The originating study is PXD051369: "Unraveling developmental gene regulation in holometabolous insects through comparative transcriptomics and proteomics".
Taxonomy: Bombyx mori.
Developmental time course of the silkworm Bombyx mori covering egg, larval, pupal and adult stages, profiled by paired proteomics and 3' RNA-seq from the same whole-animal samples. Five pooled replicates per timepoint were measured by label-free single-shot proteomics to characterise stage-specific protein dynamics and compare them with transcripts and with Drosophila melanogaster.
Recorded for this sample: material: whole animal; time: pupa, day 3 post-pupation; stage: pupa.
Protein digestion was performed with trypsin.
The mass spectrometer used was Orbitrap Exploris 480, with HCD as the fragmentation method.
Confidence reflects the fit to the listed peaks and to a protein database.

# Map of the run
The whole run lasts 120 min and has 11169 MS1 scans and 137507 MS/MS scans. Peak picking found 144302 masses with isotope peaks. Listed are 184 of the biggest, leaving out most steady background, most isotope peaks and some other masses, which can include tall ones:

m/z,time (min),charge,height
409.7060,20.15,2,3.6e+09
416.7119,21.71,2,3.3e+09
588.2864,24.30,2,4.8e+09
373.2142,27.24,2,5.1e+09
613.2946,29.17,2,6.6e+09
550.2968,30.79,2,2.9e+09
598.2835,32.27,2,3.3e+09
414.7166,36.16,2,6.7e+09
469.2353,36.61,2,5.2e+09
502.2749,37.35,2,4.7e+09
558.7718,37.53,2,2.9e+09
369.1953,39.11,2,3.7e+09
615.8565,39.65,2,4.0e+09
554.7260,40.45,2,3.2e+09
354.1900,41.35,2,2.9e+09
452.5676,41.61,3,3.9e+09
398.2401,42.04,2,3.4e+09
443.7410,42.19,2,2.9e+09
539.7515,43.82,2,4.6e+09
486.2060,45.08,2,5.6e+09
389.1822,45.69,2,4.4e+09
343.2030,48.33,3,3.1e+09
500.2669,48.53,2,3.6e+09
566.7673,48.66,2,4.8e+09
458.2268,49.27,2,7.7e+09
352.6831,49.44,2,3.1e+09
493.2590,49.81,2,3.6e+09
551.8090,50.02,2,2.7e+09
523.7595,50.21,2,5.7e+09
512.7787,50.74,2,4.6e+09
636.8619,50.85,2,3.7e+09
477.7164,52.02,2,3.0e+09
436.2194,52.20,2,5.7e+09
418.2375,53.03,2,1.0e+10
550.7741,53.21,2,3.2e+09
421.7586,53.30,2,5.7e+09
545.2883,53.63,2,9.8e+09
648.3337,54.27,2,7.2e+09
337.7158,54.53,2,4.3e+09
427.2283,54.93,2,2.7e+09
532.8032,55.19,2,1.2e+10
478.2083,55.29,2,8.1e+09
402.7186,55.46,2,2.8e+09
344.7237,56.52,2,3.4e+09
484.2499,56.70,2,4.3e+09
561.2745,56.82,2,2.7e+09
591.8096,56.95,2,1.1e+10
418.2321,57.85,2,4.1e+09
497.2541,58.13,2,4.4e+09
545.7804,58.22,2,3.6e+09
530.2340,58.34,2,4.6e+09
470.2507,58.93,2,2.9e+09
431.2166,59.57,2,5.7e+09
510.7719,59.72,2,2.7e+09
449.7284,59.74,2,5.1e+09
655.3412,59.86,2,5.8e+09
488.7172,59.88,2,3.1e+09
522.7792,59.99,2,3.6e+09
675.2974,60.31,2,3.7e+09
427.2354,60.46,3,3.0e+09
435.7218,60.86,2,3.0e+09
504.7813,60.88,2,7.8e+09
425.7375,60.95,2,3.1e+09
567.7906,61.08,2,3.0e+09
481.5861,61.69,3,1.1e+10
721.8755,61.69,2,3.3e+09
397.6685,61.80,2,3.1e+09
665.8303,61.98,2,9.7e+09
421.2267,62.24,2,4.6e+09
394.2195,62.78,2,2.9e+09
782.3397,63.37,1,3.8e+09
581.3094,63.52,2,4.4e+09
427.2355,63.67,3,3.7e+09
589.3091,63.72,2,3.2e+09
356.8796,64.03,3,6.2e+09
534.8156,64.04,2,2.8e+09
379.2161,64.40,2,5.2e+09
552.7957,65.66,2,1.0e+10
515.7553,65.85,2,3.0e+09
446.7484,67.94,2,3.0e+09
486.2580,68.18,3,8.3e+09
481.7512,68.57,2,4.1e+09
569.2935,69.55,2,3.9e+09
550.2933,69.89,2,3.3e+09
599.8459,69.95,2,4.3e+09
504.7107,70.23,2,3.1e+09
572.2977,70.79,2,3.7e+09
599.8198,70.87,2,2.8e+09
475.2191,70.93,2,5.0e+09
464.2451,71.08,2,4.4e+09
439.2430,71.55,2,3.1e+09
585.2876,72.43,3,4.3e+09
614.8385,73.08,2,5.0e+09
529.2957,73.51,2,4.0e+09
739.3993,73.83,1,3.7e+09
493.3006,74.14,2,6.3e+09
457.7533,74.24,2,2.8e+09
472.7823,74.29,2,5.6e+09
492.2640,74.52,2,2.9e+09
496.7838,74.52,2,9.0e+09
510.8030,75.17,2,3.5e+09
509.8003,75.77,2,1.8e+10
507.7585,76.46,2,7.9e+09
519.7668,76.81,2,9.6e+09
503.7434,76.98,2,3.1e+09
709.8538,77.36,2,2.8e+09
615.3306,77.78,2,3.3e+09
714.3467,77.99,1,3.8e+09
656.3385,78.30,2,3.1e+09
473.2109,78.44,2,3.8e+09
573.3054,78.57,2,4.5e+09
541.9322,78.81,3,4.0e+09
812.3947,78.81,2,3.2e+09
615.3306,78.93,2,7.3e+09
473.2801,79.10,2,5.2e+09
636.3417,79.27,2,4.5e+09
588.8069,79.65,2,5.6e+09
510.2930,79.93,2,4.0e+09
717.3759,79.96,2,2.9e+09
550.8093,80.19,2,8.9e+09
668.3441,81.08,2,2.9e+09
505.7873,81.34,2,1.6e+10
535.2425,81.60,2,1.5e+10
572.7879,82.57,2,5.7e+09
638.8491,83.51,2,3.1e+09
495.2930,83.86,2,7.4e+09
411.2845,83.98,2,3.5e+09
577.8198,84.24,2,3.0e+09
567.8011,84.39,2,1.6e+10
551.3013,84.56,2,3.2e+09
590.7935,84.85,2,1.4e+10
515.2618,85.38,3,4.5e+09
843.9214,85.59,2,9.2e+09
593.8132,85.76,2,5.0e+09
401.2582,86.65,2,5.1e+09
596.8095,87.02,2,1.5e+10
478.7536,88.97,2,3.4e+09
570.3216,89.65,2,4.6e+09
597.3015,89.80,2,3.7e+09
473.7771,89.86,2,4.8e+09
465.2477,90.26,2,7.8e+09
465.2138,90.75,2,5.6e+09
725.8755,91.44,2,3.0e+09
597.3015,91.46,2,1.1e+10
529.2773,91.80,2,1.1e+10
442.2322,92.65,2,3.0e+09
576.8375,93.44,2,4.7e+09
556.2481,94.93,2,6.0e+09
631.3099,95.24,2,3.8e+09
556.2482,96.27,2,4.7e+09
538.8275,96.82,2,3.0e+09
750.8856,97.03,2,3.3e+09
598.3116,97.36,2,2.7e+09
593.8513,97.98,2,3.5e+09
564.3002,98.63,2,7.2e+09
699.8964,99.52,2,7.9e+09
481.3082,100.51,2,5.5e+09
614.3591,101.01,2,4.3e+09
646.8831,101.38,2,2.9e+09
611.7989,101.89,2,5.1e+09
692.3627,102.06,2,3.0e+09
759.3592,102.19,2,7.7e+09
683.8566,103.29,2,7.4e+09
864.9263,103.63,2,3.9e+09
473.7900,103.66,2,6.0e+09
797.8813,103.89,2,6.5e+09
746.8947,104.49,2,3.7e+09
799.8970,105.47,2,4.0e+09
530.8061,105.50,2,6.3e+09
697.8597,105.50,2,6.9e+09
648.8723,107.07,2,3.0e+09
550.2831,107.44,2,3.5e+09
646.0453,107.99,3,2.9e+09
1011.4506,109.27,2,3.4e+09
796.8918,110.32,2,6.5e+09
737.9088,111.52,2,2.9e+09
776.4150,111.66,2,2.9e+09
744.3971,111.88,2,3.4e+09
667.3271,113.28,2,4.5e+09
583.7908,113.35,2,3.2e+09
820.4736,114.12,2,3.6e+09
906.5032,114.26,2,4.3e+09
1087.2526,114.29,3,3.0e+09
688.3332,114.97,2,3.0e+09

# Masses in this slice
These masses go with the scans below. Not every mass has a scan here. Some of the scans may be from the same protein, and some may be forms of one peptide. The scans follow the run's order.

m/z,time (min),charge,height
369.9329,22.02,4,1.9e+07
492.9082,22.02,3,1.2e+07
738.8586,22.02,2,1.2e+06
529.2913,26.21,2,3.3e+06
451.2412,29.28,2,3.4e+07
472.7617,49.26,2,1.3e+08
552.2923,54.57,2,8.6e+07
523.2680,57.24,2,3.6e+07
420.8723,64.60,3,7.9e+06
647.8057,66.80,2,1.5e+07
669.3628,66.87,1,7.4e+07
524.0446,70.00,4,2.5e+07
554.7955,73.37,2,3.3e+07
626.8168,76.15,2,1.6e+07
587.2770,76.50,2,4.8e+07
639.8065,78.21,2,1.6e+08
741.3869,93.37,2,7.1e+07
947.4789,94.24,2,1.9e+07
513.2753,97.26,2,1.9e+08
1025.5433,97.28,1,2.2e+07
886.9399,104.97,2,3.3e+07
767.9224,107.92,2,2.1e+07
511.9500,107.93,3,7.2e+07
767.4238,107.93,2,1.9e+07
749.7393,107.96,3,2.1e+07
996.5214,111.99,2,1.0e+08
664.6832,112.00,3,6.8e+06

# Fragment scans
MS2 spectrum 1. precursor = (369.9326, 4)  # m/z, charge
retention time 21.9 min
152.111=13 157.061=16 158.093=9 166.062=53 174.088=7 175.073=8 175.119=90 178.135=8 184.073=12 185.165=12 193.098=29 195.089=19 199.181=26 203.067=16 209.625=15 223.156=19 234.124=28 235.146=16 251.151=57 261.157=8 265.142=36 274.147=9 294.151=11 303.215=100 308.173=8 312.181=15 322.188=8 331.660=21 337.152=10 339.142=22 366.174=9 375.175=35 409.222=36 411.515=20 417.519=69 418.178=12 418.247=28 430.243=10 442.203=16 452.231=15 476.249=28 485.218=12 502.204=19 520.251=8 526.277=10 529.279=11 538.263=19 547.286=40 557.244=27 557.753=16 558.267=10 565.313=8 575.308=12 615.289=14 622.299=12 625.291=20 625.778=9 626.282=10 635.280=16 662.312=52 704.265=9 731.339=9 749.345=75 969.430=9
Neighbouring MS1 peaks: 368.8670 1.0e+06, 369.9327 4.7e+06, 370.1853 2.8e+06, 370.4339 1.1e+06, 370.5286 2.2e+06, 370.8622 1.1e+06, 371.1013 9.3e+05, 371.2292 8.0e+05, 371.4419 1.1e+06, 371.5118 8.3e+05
Fragment ions:
- y1+, 175.119
- y2+, 303.215
- y2++, 152.111
- y3+, 418.247
- y3++, 209.625
- y4+, 547.286
- y4++, 274.147
- y5+, 662.312
- y5++, 331.660
- y6+, 749.345
- y6++, 375.175
- y8+, 969.430
- y8++, 485.218
- y10++, 557.244
- y11++, 625.778
- y11+++, 417.519
- b6+, 565.313
- y1-NH3+, 158.093
- y4-H2O+, 529.279
- y4-H2O++, 265.142
- y6-H2O+, 731.339
- y6-H2O++, 366.174
- a2+, 199.181
- int. SD-CO, 175.073
- int. HG, 195.089
- int. SD, 203.067
- int. IH-CO, 223.156
- int. IH, 251.151
- int. IHG, 308.173
- int. HGSG, 339.142
- y11++ M+1, 626.282
Candidate peptides:
1. IIHGSGYSDEDKR, probability 0.99

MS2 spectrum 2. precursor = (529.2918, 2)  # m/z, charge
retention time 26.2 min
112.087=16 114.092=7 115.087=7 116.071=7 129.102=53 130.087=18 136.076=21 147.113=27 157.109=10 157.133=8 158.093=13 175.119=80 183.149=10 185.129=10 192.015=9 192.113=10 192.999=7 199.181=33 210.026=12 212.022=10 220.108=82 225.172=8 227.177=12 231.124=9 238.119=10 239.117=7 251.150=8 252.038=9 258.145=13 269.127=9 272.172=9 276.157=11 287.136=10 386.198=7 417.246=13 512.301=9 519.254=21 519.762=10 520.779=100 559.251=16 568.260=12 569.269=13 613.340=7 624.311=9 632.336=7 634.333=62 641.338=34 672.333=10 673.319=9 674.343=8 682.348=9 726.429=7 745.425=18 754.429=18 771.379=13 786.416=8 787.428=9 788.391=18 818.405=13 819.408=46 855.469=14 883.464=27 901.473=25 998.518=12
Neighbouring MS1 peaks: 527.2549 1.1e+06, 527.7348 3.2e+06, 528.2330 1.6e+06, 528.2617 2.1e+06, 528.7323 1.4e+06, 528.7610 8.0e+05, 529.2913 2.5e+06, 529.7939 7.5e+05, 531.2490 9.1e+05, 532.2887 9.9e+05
Fragment ions:
- y1+, 175.119
- y3+, 417.246
- y5+, 674.343
- y6+, 788.391
- y7+, 901.473
- b5+, 641.338
- b6+, 754.429
- b7+, 883.464
- y1-H2O+, 157.109
- y1-NH3+, 158.093
- y2-NH3+, 287.136
- b5-NH3+, 624.311
- a5+, 613.340
- a6+, 726.429
- a7+, 855.469
- precursor-NH3++, 520.779
- imm. R-NH3, 112.087
Candidate peptides:
1. RINQEIER, probability 0.99

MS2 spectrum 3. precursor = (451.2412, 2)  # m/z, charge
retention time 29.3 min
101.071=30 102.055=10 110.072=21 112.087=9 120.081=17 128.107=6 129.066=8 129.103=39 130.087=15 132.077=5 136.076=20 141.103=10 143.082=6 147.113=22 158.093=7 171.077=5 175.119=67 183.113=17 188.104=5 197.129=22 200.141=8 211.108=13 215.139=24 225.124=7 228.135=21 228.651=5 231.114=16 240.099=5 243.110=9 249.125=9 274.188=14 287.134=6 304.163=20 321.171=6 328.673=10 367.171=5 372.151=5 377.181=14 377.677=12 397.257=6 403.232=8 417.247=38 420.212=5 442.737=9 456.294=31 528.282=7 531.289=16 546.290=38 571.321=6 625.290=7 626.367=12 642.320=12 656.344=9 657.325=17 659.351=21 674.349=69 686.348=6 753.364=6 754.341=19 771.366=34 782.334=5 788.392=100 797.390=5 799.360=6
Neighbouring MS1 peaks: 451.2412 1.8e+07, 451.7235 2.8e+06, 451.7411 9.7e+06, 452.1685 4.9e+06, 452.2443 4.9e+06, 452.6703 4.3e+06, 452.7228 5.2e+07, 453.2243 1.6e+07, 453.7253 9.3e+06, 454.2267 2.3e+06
Relative to scan 2, the neutral mass is about 156.10 Da lighter. Shared peaks include scan 2's y1+, y3+, y5+ and y6+.
Fragment ions:
- y1+, 175.119
- y2+, 304.163
- y3+, 417.247
- y4+, 546.290
- y5+, 674.349
- y6+, 788.392
- b2+, 228.135
- y1-NH3+, 158.093
- y2-NH3+, 287.134
- y4-H2O+, 528.282
- y5-H2O+, 656.344
- y5-NH3+, 657.325
- y5-H2O++, 328.673
- y6-NH3+, 771.366
- b2-NH3+, 211.108
- a2+, 200.141
- int. NQ, 243.110
- int. NQE, 372.151
- imm. Q, 101.071
- imm. E, 102.055
- imm. R-NH3, 112.087
Candidate peptides:
1. INQEIER, probability 0.90
2. LNQEIER, probability 0.05
These differ only by I and L, which have the same mass.

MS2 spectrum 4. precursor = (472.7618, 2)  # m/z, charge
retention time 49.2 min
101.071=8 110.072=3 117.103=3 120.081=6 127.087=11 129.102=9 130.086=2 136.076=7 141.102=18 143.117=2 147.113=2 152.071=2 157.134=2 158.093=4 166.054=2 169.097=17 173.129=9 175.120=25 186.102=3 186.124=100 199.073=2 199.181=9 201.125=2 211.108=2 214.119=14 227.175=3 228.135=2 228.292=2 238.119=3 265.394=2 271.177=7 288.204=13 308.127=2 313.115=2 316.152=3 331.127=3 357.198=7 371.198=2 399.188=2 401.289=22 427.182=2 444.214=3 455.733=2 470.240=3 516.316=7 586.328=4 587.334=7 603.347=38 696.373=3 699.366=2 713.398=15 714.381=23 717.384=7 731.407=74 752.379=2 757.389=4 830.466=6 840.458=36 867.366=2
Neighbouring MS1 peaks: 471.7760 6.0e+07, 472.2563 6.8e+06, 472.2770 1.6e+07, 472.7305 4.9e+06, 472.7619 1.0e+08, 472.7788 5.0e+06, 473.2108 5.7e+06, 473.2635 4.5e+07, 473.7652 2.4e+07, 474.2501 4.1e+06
Fragment ions:
- y1+, 175.120
- y2+, 288.204
- y3+, 401.289
- y4+, 516.316
- y5+, 603.347
- y6+, 731.407
- b2+, 214.119
- y1-NH3+, 158.093
- y2-NH3+, 271.177
- y6-H2O+, 713.398
- y6-NH3+, 714.381
- y6-H2O++, 357.198
- a2+, 186.124
- int. IL-CO, 199.181
- int. IL, 227.175
- int. VQ, 228.135
- int. QSD-H2O, 313.115
- int. SDI, 316.152
- int. QSD, 331.127
- imm. Q, 101.071
Candidate peptides:
1. NVQSDILR, probability 0.99

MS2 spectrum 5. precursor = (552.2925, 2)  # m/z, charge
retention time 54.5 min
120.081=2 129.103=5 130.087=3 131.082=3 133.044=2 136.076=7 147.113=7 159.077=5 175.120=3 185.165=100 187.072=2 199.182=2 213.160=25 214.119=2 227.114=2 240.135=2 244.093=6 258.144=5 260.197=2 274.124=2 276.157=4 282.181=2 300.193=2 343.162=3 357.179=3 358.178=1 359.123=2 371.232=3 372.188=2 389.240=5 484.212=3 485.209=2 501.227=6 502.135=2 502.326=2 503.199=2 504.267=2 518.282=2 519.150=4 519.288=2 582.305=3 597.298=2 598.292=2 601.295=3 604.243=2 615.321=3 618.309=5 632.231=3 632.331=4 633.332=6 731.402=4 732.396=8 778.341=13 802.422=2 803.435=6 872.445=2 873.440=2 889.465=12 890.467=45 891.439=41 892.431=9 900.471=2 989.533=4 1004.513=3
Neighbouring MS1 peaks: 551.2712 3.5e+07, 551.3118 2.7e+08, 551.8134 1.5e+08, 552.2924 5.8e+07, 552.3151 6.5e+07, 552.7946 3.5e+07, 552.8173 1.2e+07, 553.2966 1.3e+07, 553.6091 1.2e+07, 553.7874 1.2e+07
Fragment ions:
- y1+, 147.113
- y2+, 260.197
- y3+, 389.240
- y4+, 504.267
- y5+, 618.309
- y6+, 778.341
- y8+, 1004.513
- b2+, 213.160
- y1-H2O+, 129.103
- y1-NH3+, 130.087
- y3-H2O+, 371.232
- b5-H2O+, 582.305
- a2+, 185.165
- int. LC[Carbamidomethyl], 274.124
- int. NDE, 359.123
- int. C[Carbamidomethyl]NDE, 519.150
- imm. C(cam), 133.044
Candidate peptides:
1. VILC[Carbamidomethyl]NDEIK, probability 0.99
Another precursor seems to contribute: LVSAVNEIEK/2 at m/z 551.31, with y2+ 276.157, b3+ 300.193, y4+ 518.282, y5+ 632.331, y8+ 889.465

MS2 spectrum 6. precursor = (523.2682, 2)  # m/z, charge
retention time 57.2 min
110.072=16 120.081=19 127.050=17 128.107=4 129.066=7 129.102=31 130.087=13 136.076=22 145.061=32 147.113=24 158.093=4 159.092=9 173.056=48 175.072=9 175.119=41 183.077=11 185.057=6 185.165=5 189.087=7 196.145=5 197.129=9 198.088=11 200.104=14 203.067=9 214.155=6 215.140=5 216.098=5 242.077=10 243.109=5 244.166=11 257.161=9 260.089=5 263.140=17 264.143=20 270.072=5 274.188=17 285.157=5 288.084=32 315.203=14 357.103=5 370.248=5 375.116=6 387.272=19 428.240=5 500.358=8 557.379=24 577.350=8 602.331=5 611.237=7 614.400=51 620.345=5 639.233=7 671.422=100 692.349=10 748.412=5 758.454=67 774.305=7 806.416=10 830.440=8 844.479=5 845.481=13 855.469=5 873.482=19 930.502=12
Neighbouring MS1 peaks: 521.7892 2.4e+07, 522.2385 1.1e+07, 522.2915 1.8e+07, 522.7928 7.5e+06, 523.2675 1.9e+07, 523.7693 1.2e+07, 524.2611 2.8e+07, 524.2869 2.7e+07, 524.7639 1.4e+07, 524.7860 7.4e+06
Fragment ions:
- y1+, 175.119
- y2+, 274.188
- y3+, 387.272
- y4+, 500.358
- y5+, 557.379
- y6+, 614.400
- y7+, 671.422
- y8+, 758.454
- y9+, 873.482
- y10+, 930.502
- b2+, 173.056
- b3+, 288.084
- b4+, 375.116
- y1-NH3+, 158.093
- y2-NH3+, 257.161
- y3-NH3+, 370.248
- y9-H2O+, 855.469
- y9-H2O++, 428.240
- b3-H2O+, 270.072
- b4-H2O+, 357.103
- a2+, 145.061
- a3+, 260.089
- int. DS-CO, 175.072
- int. DS-H2O, 185.057
- int. DS, 203.067
- int. GGGL, 285.157
Candidate peptides:
1. N[Deamidated]GDSGGGLIVR, probability 0.99

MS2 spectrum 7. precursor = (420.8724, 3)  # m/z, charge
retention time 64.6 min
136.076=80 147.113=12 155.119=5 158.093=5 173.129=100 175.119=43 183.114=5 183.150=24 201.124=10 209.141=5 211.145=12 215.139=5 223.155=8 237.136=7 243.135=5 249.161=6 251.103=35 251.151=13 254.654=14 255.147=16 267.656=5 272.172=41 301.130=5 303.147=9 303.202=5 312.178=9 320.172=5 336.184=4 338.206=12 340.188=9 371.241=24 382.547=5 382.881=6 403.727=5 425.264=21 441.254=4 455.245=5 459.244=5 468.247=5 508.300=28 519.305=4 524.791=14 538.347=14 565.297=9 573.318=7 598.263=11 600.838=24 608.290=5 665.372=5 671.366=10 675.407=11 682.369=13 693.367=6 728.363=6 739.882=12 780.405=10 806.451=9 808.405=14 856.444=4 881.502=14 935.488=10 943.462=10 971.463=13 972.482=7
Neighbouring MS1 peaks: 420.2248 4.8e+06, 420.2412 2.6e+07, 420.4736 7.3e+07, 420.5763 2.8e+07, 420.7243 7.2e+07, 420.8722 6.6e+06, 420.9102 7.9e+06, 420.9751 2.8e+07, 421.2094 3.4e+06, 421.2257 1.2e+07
Fragment ions: nothing assigned
Candidate peptides: none found
Part of the spectrum fits: LPLEMHIIHR/3 at m/z 420.24, with y1+ 175.119, b2+ 211.145, y2+ 312.178, y3+ 425.264, y4+ 538.347, y5+ 675.407, y6+ 806.451, y7+ 935.488

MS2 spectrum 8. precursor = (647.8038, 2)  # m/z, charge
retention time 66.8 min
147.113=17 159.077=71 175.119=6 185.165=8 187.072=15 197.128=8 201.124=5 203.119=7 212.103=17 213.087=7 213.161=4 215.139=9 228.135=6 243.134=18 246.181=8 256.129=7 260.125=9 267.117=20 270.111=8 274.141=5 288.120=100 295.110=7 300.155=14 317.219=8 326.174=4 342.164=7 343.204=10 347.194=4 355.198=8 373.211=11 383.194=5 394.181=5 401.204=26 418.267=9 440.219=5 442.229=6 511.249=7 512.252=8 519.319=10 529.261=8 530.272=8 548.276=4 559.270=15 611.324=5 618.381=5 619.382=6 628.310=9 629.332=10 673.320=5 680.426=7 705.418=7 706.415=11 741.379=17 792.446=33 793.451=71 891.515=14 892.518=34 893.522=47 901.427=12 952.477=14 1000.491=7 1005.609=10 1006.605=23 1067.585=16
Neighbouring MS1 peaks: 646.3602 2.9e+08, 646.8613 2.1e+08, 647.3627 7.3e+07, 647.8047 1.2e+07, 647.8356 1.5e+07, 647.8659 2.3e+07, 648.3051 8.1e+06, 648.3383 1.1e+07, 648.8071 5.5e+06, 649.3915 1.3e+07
Fragment ions:
- y1+, 147.113
- y3+, 347.194
- y5+, 559.270
- y6+, 673.320
- y8+, 901.427
- y9+, 1000.491
- b2+, 295.110
- b3+, 394.181
- a2+, 267.117
Candidate peptides:
1. M[Oxidation]FVDLNPDAEK, probability 0.90
Another precursor seems to contribute: TGELVSSVTTAVK/2 at m/z 646.36, with b2+ 159.077, y2+ 246.181, b3+ 288.120, y3+ 317.219, b4+ 401.204, y4+ 418.267, y6+ 618.381, y7+ 705.418, y8+ 792.446, y9+ 891.515

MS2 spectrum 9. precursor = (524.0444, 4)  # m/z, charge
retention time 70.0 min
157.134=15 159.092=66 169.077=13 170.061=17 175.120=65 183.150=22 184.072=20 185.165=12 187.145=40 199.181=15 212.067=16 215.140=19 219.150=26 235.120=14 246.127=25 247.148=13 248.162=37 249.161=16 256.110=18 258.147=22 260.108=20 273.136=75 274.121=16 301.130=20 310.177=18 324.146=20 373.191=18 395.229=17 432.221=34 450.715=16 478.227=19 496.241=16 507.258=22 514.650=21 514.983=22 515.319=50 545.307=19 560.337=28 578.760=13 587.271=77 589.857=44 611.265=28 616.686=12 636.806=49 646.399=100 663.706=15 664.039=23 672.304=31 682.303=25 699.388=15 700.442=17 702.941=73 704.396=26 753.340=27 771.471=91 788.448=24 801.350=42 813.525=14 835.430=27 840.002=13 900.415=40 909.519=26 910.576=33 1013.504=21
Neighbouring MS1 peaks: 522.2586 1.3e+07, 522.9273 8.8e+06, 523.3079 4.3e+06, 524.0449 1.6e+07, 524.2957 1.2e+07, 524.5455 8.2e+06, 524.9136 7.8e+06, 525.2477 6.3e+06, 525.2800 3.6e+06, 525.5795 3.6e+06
Fragment ions:
- y1+, 175.120
- y3+, 432.221
- y4+, 545.307
- y6+, 699.388
- y8+, 909.519
- y10++, 589.857
- y11++, 646.399
- y12++, 702.941
- y13++, 771.471
- y13+++, 514.650
- y14++, 840.002
- y14+++, 560.337
- b2-NH3+, 212.067
- imm. W, 159.092
- y13+++ M+1, 514.983
Candidate peptides:
1. NNWHHIIIRPIGPLQER, probability 0.99

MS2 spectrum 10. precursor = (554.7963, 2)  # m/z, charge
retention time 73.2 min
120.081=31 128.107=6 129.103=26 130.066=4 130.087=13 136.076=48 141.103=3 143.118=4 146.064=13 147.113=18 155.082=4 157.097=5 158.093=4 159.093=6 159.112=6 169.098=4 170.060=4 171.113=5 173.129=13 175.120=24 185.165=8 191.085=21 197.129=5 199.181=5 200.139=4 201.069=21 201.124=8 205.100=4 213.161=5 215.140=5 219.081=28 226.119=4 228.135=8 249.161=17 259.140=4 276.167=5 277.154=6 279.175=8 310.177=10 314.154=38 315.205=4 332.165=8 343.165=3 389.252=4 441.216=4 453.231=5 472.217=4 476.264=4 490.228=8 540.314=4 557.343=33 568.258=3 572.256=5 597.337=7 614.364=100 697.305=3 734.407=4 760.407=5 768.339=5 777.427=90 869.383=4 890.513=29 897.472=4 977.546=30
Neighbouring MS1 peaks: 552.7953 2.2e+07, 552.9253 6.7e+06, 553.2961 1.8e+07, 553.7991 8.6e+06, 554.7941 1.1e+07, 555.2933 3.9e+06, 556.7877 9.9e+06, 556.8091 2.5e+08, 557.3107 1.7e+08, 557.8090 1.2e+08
Fragment ions:
- y1+, 175.120
- y2+, 276.167
- y3+, 389.252
- y5+, 557.343
- y5++, 279.175
- y6+, 614.364
- y7+, 777.427
- y8+, 890.513
- y9+, 977.546
- b2+, 219.081
- b3+, 332.165
- y1-NH3+, 158.093
- y2-NH3+, 259.140
- y5-NH3+, 540.314
- y6-NH3+, 597.337
- y7-NH3+, 760.407
- b2-H2O+, 201.069
- b3-H2O+, 314.154
- a2+, 191.085
- int. PA-CO, 141.103
- int. GP, 155.082
- int. PA, 169.098
- int. SL-CO, 173.129
- int. LT-H2O, 197.129
- int. SL, 201.124
- int. LT, 215.140
- int. GPA, 226.119
- int. LY-CO, 249.161
- int. LY, 277.154
- imm. Y, 136.076
Candidate peptides:
1. MSLYGPALTR, probability 0.99

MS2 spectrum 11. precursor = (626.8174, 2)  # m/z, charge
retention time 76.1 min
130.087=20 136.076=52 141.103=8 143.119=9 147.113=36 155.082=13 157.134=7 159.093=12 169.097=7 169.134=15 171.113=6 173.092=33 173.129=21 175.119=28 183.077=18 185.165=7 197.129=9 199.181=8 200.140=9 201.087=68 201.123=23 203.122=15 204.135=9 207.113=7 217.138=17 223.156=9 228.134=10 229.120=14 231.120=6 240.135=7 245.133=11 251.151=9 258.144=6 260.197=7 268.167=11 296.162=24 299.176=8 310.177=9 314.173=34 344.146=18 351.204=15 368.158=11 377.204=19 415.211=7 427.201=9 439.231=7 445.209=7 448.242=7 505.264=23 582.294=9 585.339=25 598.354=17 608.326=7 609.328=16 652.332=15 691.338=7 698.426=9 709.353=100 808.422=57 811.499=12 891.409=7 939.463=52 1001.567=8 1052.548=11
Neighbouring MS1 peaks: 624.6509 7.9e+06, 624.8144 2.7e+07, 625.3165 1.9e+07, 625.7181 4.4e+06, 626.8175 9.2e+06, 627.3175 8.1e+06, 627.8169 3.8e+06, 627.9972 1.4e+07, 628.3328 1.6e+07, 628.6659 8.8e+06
Fragment ions:
- y1+, 147.113
- y3+, 377.204
- y4+, 448.242
- y5+, 505.264
- y6+, 652.332
- y7+, 709.353
- y8+, 808.422
- y9+, 939.463
- y10+, 1052.548
- b2+, 201.087
- b3+, 314.173
- b4+, 445.209
- y1-NH3+, 130.087
- y2-H2O+, 258.144
- y7-H2O+, 691.338
- b2-H2O+, 183.077
- b3-H2O+, 296.162
- b4-H2O+, 427.201
- a2+, 173.092
- int. IM-CO, 217.138
- int. IM, 245.133
Candidate peptides:
1. EAIMVGFGATEK, probability 0.99

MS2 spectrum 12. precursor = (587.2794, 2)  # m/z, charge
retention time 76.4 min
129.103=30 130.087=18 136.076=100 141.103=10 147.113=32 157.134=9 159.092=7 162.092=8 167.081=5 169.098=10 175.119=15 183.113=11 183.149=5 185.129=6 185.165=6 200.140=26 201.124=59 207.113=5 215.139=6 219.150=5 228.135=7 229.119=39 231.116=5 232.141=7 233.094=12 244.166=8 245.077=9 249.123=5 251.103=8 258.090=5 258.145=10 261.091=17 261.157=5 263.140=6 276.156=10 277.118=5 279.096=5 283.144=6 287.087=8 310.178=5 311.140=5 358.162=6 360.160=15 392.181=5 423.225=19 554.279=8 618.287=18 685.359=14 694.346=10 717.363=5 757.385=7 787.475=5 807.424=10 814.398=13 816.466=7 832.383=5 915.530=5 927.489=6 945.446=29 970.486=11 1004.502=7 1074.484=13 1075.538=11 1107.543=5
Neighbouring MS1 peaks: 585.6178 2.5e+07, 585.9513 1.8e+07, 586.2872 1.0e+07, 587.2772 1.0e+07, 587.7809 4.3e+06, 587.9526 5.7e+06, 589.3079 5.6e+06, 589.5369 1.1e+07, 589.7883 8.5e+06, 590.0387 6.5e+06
Fragment ions:
- y1+, 147.113
- y2+, 276.156
- y3+, 423.225
- y5+, 685.359
- y6+, 814.398
- y7+, 945.446
- y8+, 1074.484
- b2+, 229.119
- b3+, 360.160
- y1-H2O+, 129.103
- y1-NH3+, 130.087
- y2-H2O+, 258.145
- a2+, 201.124
- int. EM-CO, 233.094
- int. FE-CO, 249.123
- int. EM, 261.091
- int. VY, 263.140
- int. FE, 277.118
- int. YF-CO, 283.144
- int. YF, 311.140
- int. EVY, 392.181
- imm. Y, 136.076
Candidate peptides:
1. VEMEVYFEK, probability 0.99

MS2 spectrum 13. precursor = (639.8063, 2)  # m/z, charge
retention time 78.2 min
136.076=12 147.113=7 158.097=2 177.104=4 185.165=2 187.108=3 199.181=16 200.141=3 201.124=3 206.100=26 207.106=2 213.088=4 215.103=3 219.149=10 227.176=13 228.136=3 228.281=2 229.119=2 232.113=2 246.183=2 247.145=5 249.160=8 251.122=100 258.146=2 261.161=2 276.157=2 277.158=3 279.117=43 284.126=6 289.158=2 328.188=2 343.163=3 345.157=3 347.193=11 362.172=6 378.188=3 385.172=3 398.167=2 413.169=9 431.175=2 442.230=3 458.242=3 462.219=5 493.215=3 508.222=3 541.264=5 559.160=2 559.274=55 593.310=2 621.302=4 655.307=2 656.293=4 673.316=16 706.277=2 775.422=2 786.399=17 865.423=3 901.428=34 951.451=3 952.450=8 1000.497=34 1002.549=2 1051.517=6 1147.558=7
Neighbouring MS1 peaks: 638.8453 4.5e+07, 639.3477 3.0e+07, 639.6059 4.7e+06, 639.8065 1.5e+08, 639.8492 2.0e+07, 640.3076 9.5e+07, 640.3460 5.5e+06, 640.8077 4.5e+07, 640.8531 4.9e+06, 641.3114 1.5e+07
Compared with scan 8, the neutral mass is about 16.00 Da lighter. The peaks in common include that scan's y1+, y3+, y5+, y6+, y8+ and y9+. Moved by the same mass: scan 8's b2+ to 279.117, b3+ to 378.188.
Fragment ions:
- y1+, 147.113
- y2+, 276.157
- y3+, 347.193
- y4+, 462.219
- y5+, 559.274
- y6+, 673.316
- y7+, 786.399
- y8+, 901.428
- y9+, 1000.497
- y10+, 1147.558
- b2+, 279.117
- b3+, 378.188
- b4+, 493.215
- y2-H2O+, 258.146
- y5-H2O+, 541.264
- y6-H2O+, 655.307
- y6-NH3+, 656.293
- a2+, 251.122
- int. VD-CO, 187.108
- int. LN-CO, 200.141
- int. DL-CO, 201.124
- int. PD, 213.088
- int. VD, 215.103
- int. FV-CO, 219.149
- int. LN, 228.136
- int. DL, 229.119
- int. FV, 247.145
- int. PDA, 284.126
- int. VDL, 328.188
- int. DLN, 343.163
- int. FVD, 362.172
- int. NPDA, 398.167
- int. PDAE, 413.169
- int. VDLN, 442.230
Candidate peptides:
1. MFVDLNPDAEK, probability 0.99

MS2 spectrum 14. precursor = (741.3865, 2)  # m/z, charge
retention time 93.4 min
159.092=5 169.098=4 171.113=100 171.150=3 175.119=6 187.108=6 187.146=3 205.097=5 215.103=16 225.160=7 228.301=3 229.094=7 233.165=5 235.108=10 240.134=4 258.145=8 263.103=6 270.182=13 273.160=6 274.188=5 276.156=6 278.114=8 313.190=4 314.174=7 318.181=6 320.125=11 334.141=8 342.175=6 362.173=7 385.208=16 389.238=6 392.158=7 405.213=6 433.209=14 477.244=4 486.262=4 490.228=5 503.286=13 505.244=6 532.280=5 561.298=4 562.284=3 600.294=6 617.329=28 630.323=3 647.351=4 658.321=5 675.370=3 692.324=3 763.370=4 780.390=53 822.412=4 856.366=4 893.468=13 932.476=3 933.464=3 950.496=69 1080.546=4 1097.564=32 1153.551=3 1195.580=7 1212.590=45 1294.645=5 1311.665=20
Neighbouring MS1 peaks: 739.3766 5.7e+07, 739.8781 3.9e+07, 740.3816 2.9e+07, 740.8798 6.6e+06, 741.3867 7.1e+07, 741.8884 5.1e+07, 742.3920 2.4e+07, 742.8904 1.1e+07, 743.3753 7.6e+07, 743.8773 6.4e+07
Fragment ions:
- y2+, 276.156
- y3+, 389.238
- y4+, 503.286
- y5+, 617.329
- y6+, 780.390
- y7+, 893.468
- y8+, 950.496
- y9+, 1097.564
- y10+, 1212.590
- y11+, 1311.665
- b2+, 171.113
- b3+, 270.182
- b4+, 385.208
- b5+, 532.280
- y2-H2O+, 258.145
- y4-NH3+, 486.262
- y5-NH3+, 600.294
- y6-NH3+, 763.370
- y8-H2O+, 932.476
- y8-NH3+, 933.464
- y9-NH3+, 1080.546
- y10-NH3+, 1195.580
- y11-NH3+, 1294.645
- int. VD-CO, 187.108
- int. FG, 205.097
- int. VD, 215.103
- int. NN, 229.094
- int. DF-CO, 235.108
- int. DF, 263.103
- int. YN, 278.114
- int. VVD, 314.174
- int. FGL, 318.181
- int. DFG, 320.125
- int. NNL, 342.175
- int. VDF, 362.173
- int. YNN, 392.158
- int. DFGL, 433.209
- int. LYNN, 505.244
Candidate peptides:
1. AVVDFGLYNNLEK, probability 0.99

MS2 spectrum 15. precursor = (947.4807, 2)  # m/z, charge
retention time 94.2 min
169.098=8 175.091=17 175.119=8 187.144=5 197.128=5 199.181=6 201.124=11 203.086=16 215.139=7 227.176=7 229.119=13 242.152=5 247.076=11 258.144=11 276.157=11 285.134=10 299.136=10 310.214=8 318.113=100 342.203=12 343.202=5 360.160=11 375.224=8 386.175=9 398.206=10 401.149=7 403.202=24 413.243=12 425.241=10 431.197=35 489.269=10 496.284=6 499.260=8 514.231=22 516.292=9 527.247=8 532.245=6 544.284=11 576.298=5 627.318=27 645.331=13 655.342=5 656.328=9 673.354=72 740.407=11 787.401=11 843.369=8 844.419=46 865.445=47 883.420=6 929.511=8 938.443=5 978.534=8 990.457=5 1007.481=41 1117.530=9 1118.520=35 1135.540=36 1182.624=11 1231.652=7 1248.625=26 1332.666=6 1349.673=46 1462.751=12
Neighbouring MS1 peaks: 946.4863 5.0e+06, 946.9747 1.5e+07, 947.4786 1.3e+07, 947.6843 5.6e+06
Fragment ions:
- y2+, 276.157
- y3+, 375.224
- y4+, 489.269
- y5+, 576.298
- y6+, 673.354
- y7+, 787.401
- y8+, 844.419
- y9+, 1007.481
- y10+, 1135.540
- y11+, 1248.625
- y12+, 1349.673
- y13+, 1462.751
- b2+, 203.086
- b3+, 318.113
- b4+, 431.197
- b5+, 544.284
- b6+, 645.331
- y2-H2O+, 258.144
- y6-H2O+, 655.342
- y6-NH3+, 656.328
- y9-NH3+, 990.457
- y10-H2O+, 1117.530
- y10-NH3+, 1118.520
- b6-H2O+, 627.318
- b7-H2O+, 740.407
- a2+, 175.091
- a4+, 403.202
- int. LT-CO, 187.144
- int. LT-H2O, 197.128
- int. LL-CO, 199.181
- int. DL-CO, 201.124
- int. LT, 215.139
- int. LL, 227.176
- int. DL, 229.119
- int. IQ, 242.152
- int. MD, 247.076
- int. NPS, 299.136
- int. DLL, 342.203
- int. MDL, 360.160
- int. PSNV, 398.206
- int. PSNVE, 527.247
Candidate peptides:
1. AMDLLTIQYGNPSNVEK picked at isotope +1, probability 0.99

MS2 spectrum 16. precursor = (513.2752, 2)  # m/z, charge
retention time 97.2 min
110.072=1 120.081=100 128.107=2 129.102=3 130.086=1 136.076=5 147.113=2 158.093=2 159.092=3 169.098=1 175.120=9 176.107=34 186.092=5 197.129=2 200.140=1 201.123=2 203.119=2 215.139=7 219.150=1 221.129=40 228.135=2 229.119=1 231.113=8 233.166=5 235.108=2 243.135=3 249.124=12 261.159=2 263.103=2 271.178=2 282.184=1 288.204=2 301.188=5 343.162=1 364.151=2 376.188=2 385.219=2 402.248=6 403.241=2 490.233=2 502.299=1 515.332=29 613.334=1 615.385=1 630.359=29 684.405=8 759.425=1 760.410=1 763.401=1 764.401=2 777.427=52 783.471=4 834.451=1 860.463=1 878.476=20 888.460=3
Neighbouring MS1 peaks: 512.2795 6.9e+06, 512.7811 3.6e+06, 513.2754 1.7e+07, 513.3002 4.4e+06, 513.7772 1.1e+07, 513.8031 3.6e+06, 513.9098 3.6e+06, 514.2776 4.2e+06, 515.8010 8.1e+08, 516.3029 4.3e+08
Fragment ions:
- y1+, 175.120
- y2+, 288.204
- y3+, 402.248
- y4+, 515.332
- y5+, 630.359
- y6+, 777.427
- y7+, 878.476
- b2+, 249.124
- y1-NH3+, 158.093
- y2-NH3+, 271.178
- y3-NH3+, 385.219
- y5-NH3+, 613.334
- y6-H2O+, 759.425
- y7-H2O+, 860.463
- b2-H2O+, 231.113
- a2+, 221.129
- int. LN-CO, 200.140
- int. DL-CO, 201.123
- int. LN, 228.135
- int. DL, 229.119
- int. FD-CO, 235.108
- int. FD, 263.103
- int. DLN, 343.162
- int. TFD, 364.151
- int. FDL, 376.188
- int. FDLN, 490.233
- imm. F, 120.081
Candidate peptides:
1. FTFDLNIR, probability 0.99

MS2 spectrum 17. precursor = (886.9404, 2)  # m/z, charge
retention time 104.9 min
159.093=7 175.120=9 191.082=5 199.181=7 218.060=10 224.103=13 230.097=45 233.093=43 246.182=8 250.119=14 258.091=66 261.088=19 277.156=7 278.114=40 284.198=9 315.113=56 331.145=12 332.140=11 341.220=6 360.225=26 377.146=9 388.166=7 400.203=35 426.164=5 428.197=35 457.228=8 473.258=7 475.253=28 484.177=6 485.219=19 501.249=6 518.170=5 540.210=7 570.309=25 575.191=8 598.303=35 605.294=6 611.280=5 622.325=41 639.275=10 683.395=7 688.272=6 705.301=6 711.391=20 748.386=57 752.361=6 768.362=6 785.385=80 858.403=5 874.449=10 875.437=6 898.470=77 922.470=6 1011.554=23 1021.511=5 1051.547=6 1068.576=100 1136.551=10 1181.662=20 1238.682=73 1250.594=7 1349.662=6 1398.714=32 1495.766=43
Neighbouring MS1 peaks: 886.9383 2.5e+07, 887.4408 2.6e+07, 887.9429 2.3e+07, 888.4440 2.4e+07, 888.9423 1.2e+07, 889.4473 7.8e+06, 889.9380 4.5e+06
Fragment ions:
- y2+, 246.182
- y3+, 360.225
- y4+, 475.253
- y5+, 622.325
- y6+, 785.385
- y7+, 898.470
- y8+, 1011.554
- y9+, 1068.576
- y10+, 1181.662
- y11+, 1238.682
- y12+, 1398.714
- y13+, 1495.766
- y13++, 748.386
- b2+, 278.114
- b6+, 705.301
- y5-NH3+, 605.294
- y6-NH3+, 768.362
- y9-NH3+, 1051.547
- b2-NH3+, 261.088
- b4-NH3+, 518.170
- b5-NH3+, 575.191
- b6-NH3+, 688.272
- a2+, 250.119
- int. C[Carbamidomethyl]G, 218.060
- int. PC[Carbamidomethyl]-CO, 230.097
- int. PC[Carbamidomethyl], 258.091
- int. IY, 277.156
- int. LGI, 284.198
- int. PC[Carbamidomethyl]G, 315.113
- int. C[Carbamidomethyl]GL, 331.145
- int. GLGI, 341.220
- int. FDN, 377.146
- int. C[Carbamidomethyl]GLG, 388.166
- int. YFD, 426.164
- int. PC[Carbamidomethyl]GL, 428.197
- int. PC[Carbamidomethyl]GLG, 485.219
- int. YFDN, 540.210
- int. PC[Carbamidomethyl]GLGI, 598.303
Candidate peptides:
1. YNPC[Carbamidomethyl]GLGIIYFDNVK, probability 0.99

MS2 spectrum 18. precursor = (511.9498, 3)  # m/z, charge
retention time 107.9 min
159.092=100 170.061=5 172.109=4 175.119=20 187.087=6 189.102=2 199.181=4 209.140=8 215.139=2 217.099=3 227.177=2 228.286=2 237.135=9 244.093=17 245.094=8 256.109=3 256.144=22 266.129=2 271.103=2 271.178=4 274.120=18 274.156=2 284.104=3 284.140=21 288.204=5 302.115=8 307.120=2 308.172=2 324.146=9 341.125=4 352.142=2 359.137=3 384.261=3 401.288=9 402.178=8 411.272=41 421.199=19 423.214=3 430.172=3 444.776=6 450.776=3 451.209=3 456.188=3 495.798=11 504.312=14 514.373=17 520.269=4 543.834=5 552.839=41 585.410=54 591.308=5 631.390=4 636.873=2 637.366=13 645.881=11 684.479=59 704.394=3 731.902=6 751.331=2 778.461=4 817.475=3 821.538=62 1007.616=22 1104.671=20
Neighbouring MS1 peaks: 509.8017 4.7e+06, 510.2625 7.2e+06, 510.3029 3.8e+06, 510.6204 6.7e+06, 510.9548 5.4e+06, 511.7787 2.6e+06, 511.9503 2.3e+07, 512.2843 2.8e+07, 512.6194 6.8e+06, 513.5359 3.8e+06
Fragment ions:
- y1+, 175.119
- y2+, 288.204
- y3+, 401.288
- y4+, 514.373
- y5+, 585.410
- y6+, 684.479
- y7+, 821.538
- y7++, 411.272
- y8+, 1007.616
- y8++, 504.312
- y9+, 1104.671
- y9++, 552.839
- y10++, 645.881
- y12++, 731.902
- b3+, 244.093
- b4+, 430.172
- y2-NH3+, 271.178
- y3-NH3+, 384.261
- y8-NH3++, 495.798
- y10-NH3++, 637.366
- a4+, 402.178
- int. IL-CO, 199.181
- int. HV-CO, 209.140
- int. IL, 227.177
- int. HV, 237.135
- int. WP-CO, 256.144
- int. DW-CO, 274.120
- int. WP, 284.140
- int. DW, 302.115
- int. HVA, 308.172
- int. WH, 324.146
- int. GDW, 359.137
- int. PWH, 421.199
- int. WHV, 423.214
- int. GDWP, 456.188
- int. PWHV, 520.269
- int. PWHVA, 591.308
- int. PWHVAI, 704.394
- imm. W, 159.092
Candidate peptides:
1. AGDWPWHVAILIR, probability 0.99

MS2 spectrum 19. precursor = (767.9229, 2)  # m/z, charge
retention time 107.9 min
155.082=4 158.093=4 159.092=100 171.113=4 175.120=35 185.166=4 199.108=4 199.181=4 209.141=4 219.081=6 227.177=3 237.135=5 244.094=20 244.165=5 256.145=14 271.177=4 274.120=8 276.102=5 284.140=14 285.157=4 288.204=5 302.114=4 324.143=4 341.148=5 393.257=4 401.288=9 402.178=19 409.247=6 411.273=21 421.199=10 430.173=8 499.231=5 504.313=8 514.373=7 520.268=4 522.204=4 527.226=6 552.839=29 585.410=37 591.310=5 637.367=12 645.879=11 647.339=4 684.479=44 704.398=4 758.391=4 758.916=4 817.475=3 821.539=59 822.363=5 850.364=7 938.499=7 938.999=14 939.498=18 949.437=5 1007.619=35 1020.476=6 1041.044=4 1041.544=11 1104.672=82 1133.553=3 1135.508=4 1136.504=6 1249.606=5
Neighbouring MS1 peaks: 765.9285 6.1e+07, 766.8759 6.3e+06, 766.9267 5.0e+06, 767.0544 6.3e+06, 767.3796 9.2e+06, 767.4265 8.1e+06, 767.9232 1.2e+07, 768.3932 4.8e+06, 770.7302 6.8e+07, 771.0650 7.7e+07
Fragment ions:
- y1+, 175.120
- y2+, 288.204
- y3+, 401.288
- y4+, 514.373
- y5+, 585.410
- y6+, 684.479
- y7+, 821.539
- y7++, 411.273
- y8+, 1007.619
- y8++, 504.313
- y9+, 1104.672
- y9++, 552.839
- y10++, 645.879
- b3+, 244.094
- b4+, 430.173
- b5+, 527.226
- b7+, 850.364
- b8+, 949.437
- b9+, 1020.476
- b10+, 1133.553
- y1-NH3+, 158.093
- y2-NH3+, 271.177
- y10-NH3++, 637.367
- a4+, 402.178
- a5+, 499.231
- precursor-NH3++, 758.916
- int. VA, 171.113
- int. IL-CO, 199.181
- int. HV-CO, 209.141
- int. IL, 227.177
- int. HV, 237.135
- int. WP-CO, 256.145
- int. DW-CO, 274.120
- int. WP, 284.140
- int. DW, 302.114
- int. PWH, 421.199
- int. PWHV, 520.268
- imm. W, 159.092
Candidate peptides:
1. AGDWPWHVAILIR picked at isotope +1, probability 0.99

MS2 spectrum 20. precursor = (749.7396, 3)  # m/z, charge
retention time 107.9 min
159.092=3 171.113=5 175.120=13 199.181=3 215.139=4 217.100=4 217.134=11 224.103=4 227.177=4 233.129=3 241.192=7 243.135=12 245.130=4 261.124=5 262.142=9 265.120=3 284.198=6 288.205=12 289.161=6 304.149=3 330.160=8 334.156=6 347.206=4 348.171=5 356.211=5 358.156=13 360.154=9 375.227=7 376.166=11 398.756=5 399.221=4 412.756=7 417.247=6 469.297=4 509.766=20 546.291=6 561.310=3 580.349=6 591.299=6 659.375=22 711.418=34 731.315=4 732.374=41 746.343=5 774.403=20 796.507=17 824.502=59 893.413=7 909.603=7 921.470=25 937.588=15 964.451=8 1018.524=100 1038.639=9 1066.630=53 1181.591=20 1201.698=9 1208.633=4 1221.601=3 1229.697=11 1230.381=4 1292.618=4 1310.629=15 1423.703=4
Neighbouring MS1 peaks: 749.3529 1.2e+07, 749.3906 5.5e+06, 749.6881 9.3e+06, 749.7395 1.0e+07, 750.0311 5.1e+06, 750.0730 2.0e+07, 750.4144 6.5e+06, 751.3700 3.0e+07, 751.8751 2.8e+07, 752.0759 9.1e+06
Fragment ions:
- y1+, 175.120
- y2+, 288.205
- y3+, 417.247
- y4+, 546.291
- y5+, 659.375
- y6+, 774.403
- y7+, 921.470
- y8+, 1018.524
- y8++, 509.766
- y9+, 1181.591
- y9++, 591.299
- y10+, 1310.629
- y11+, 1423.703
- b7+, 711.418
- b7++, 356.211
- b8+, 824.502
- b8++, 412.756
- b9+, 937.588
- b9++, 469.297
- b10+, 1066.630
- b11+, 1229.697
- y10-H2O+, 1292.618
- b7-H2O++, 347.206
- a8+, 796.507
- a10+, 1038.639
- a11+, 1201.698
- int. GI, 171.113
- int. II-CO, 199.181
- int. IE-CO, 215.139
- int. PF-CO, 217.134
- int. II, 227.177
- int. YP-CO, 233.129
- int. IE, 243.135
- int. PF, 245.130
- int. YP, 261.124
- int. GII, 284.198
- int. PFD, 360.154
Candidate peptides:
1. VRVPTTGIIEYPFDLEEIR, probability 0.99

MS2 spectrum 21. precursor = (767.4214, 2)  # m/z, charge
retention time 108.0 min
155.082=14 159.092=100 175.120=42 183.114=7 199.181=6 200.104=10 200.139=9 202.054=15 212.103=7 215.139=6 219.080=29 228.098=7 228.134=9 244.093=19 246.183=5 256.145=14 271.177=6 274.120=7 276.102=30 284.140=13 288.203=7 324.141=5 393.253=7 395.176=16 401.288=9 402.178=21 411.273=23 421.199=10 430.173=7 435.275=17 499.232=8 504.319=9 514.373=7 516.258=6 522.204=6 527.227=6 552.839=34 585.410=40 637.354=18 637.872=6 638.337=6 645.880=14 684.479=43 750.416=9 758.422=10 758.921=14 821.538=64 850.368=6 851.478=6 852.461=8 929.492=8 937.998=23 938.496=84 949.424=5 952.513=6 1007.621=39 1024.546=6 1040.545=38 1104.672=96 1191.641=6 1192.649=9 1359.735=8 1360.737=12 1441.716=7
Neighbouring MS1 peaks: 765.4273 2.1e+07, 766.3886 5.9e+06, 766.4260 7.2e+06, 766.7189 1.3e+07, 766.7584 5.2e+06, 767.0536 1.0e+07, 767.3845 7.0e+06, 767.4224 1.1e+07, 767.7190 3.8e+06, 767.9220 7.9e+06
Same neutral mass as scan 18, at another charge and at about the same time. The peaks in common include scan 18's y5+, y6+, y7+, y7++, y8+, y9+, y9++ and y10++.
Fragment ions:
- y1+, 175.120
- y2+, 288.203
- y3+, 401.288
- y4+, 514.373
- y5+, 585.410
- y6+, 684.479
- y7+, 821.538
- y7++, 411.273
- y8+, 1007.621
- y9+, 1104.672
- y9++, 552.839
- y10++, 645.880
- b3+, 244.093
- b4+, 430.173
- b5+, 527.227
- b7+, 850.368
- b12+, 1359.735
- y2-NH3+, 271.177
- a4+, 402.178
- a5+, 499.232
- precursor-H2O++, 758.422
- int. WP-CO, 256.145
- int. WP, 284.140
- int. PWH, 421.199
- imm. W, 159.092
- precursor-H2O++ M+1, 758.921
- b12+ M+1, 1360.737
Candidate peptides:
1. AGDWPWHVAILIR, probability 0.99

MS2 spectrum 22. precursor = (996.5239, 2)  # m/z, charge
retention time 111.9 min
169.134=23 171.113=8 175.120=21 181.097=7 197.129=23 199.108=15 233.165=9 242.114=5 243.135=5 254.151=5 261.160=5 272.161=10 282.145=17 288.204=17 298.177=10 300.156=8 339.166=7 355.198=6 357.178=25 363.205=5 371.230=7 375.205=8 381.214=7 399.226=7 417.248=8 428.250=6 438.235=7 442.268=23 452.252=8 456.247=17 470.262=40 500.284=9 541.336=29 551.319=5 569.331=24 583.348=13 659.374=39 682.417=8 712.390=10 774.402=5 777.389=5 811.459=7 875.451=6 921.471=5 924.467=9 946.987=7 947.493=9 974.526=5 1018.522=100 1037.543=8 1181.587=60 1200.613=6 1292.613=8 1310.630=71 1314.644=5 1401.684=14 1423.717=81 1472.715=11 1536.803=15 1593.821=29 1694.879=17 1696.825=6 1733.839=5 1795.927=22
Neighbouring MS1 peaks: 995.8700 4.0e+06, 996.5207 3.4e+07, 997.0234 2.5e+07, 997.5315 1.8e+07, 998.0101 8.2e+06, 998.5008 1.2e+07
Relative to scan 20, the neutral mass is about 255.16 Da lighter. Recurring here: that scan's y3+, y5+, y6+, y7+, y8+, y9+, y10+ and y11+. Shifted by that mass: scan 20's b7+ to 456.247 (b5+ here), b8+ to 569.331 (b6+ here), b9+ to 682.417 (b7+ here), b10+ to 811.459 (b8+ here), b11+ to 974.526 (b9+ here).
Fragment ions:
- y1+, 175.120
- y2+, 288.204
- y3+, 417.248
- y5+, 659.374
- y6+, 774.402
- y7+, 921.471
- y8+, 1018.522
- y9+, 1181.587
- y10+, 1310.630
- y11+, 1423.717
- y12+, 1536.803
- y13+, 1593.821
- y14+, 1694.879
- y15+, 1795.927
- y16++, 946.987
- b2+, 197.129
- b3+, 298.177
- b4+, 399.226
- b5+, 456.247
- b6+, 569.331
- b7+, 682.417
- b8+, 811.459
- b9+, 974.526
- y10-H2O+, 1292.613
- b4-H2O+, 381.214
- b5-H2O+, 438.235
- b6-H2O+, 551.319
- a2+, 169.134
- a4+, 371.230
- a5+, 428.250
- a6+, 541.336
- int. GI, 171.113
- int. PT-H2O, 181.097
- int. PT, 199.108
- int. IE, 243.135
- int. TGI-H2O, 254.151
- int. TGI, 272.161
- int. PTT-H2O, 282.145
- int. PTT, 300.156
- int. PTTG, 357.178
- int. PTTGI, 470.262
- int. PTTGII, 583.348
- y16++ M+1, 947.493
Candidate peptides:
1. VPTTGIIEYPFDLEEIR, probability 0.99

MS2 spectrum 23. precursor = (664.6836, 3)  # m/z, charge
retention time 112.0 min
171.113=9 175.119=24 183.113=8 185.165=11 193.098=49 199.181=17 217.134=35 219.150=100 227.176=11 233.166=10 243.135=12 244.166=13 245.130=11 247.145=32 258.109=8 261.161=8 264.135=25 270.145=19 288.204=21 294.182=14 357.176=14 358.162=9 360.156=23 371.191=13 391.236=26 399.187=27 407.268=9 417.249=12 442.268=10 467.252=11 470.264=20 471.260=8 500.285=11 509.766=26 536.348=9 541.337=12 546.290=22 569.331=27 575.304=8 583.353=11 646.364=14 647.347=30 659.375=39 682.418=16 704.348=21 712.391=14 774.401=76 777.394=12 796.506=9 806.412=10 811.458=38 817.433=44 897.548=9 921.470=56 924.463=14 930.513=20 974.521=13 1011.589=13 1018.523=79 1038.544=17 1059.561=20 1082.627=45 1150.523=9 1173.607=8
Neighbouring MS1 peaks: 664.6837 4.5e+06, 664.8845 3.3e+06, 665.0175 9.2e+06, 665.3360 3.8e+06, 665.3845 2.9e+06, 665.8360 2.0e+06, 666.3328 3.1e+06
The same neutral mass as scan 22, at another charge and at about the same time. Recurring here: scan 22's b9+, y1+, y2+, y3+, y5+, y6+, y7+ and y8+.
Fragment ions:
- y1+, 175.119
- y2+, 288.204
- y3+, 417.249
- y4+, 546.290
- y5+, 659.375
- y6+, 774.401
- y7+, 921.470
- y8+, 1018.523
- y8++, 509.766
- b6+, 569.331
- b7+, 682.418
- b8+, 811.458
- b9+, 974.521
- a6+, 541.337
- int. PTTG, 357.176
- int. DLE, 358.162
- int. PFD, 360.156
- int. PTTGI, 470.264
Candidate peptides:
1. VPTTGIIEYPFDLEEIR, probability 0.99

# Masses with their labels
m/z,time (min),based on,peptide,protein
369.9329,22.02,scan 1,IIHGSGYSDEDKR,Guanine nucleotide-binding protein subunit alpha (Q76FN3)
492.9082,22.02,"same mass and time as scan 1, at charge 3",IIHGSGYSDEDKR,Guanine nucleotide-binding protein subunit alpha (Q76FN3)
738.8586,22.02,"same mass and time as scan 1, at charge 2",IIHGSGYSDEDKR,Guanine nucleotide-binding protein subunit alpha (Q76FN3)
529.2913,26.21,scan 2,RINQEIER,Guanine nucleotide-binding protein subunit alpha (Q76FN3)
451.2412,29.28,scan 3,INQEIER,Guanine nucleotide-binding protein subunit alpha (Q76FN3)
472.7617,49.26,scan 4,NVQSDILR,Peptidase S1 domain-containing protein (A0A8R2AHA7)
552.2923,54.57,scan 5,VILC[Carbamidomethyl]NDEIK,Peptidase S1 domain-containing protein (A0A8R2AHA7)
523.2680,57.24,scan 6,N[Deamidated]GDSGGGLIVR,Peptidase S1 domain-containing protein (A0A8R2AHA7)
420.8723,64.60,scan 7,unknown,-
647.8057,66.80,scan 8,M[Oxidation]FVDLNPDAEK,Guanine nucleotide-binding protein subunit alpha (Q76FN3)
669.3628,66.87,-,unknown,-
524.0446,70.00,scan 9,NNWHHIIIRPIGPLQER,Peptidase S1 domain-containing protein (A0A8R2AHA7)
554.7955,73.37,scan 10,MSLYGPALTR,Peptidase S1 domain-containing protein (A0A8R2AHA7)
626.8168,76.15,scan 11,EAIMVGFGATEK,Peptidase S1 domain-containing protein (A0A8R2AHA7)
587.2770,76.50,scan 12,VEMEVYFEK,Peptidase S1 domain-containing protein (A0A8R2AHA7)
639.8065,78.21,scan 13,MFVDLNPDAEK,Guanine nucleotide-binding protein subunit alpha (Q76FN3)
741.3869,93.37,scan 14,AVVDFGLYNNLEK,Peptidase S1 domain-containing protein (A0A8R2AHA7)
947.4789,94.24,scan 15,AMDLLTIQYGNPSNVEK picked at isotope +1,Guanine nucleotide-binding protein subunit alpha (Q76FN3)
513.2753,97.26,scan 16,FTFDLNIR,Peptidase S1 domain-containing protein (A0A8R2AHA7)
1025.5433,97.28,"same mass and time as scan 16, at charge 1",FTFDLNIR,Peptidase S1 domain-containing protein (A0A8R2AHA7)
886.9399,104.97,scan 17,YNPC[Carbamidomethyl]GLGIIYFDNVK,Peptidase S1 domain-containing protein (A0A8R2AHA7)
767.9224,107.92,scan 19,AGDWPWHVAILIR picked at isotope +1,Peptidase S1 domain-containing protein (A0A8R2AHA7)
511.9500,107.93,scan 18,AGDWPWHVAILIR,Peptidase S1 domain-containing protein (A0A8R2AHA7)
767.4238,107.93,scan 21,AGDWPWHVAILIR,Peptidase S1 domain-containing protein (A0A8R2AHA7)
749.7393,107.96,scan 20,VRVPTTGIIEYPFDLEEIR,Guanine nucleotide-binding protein subunit alpha (Q76FN3)
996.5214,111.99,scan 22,VPTTGIIEYPFDLEEIR,Guanine nucleotide-binding protein subunit alpha (Q76FN3)
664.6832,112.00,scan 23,VPTTGIIEYPFDLEEIR,Guanine nucleotide-binding protein subunit alpha (Q76FN3)

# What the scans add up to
- Scans 1, 2, 3, 8, 13, 15, 20, 22 and 23: 7 peptides of Guanine nucleotide-binding protein subunit alpha (692442, Q76FN3). These scans cover residues 14-21, 55-67, 87-103, 176-194 and 306-316 of its 353 residues.
- Scans 4, 5, 6, 9, 10, 11, 12, 14, 16, 17, 18, 19 and 21: 11 peptides of Peptidase S1 domain-containing protein (A0A8R2AHA7). These scans cover residues 20-44, 50-71, 89-113, 131-139, 182-194, 307-326 and 369-379 of its 439 residues.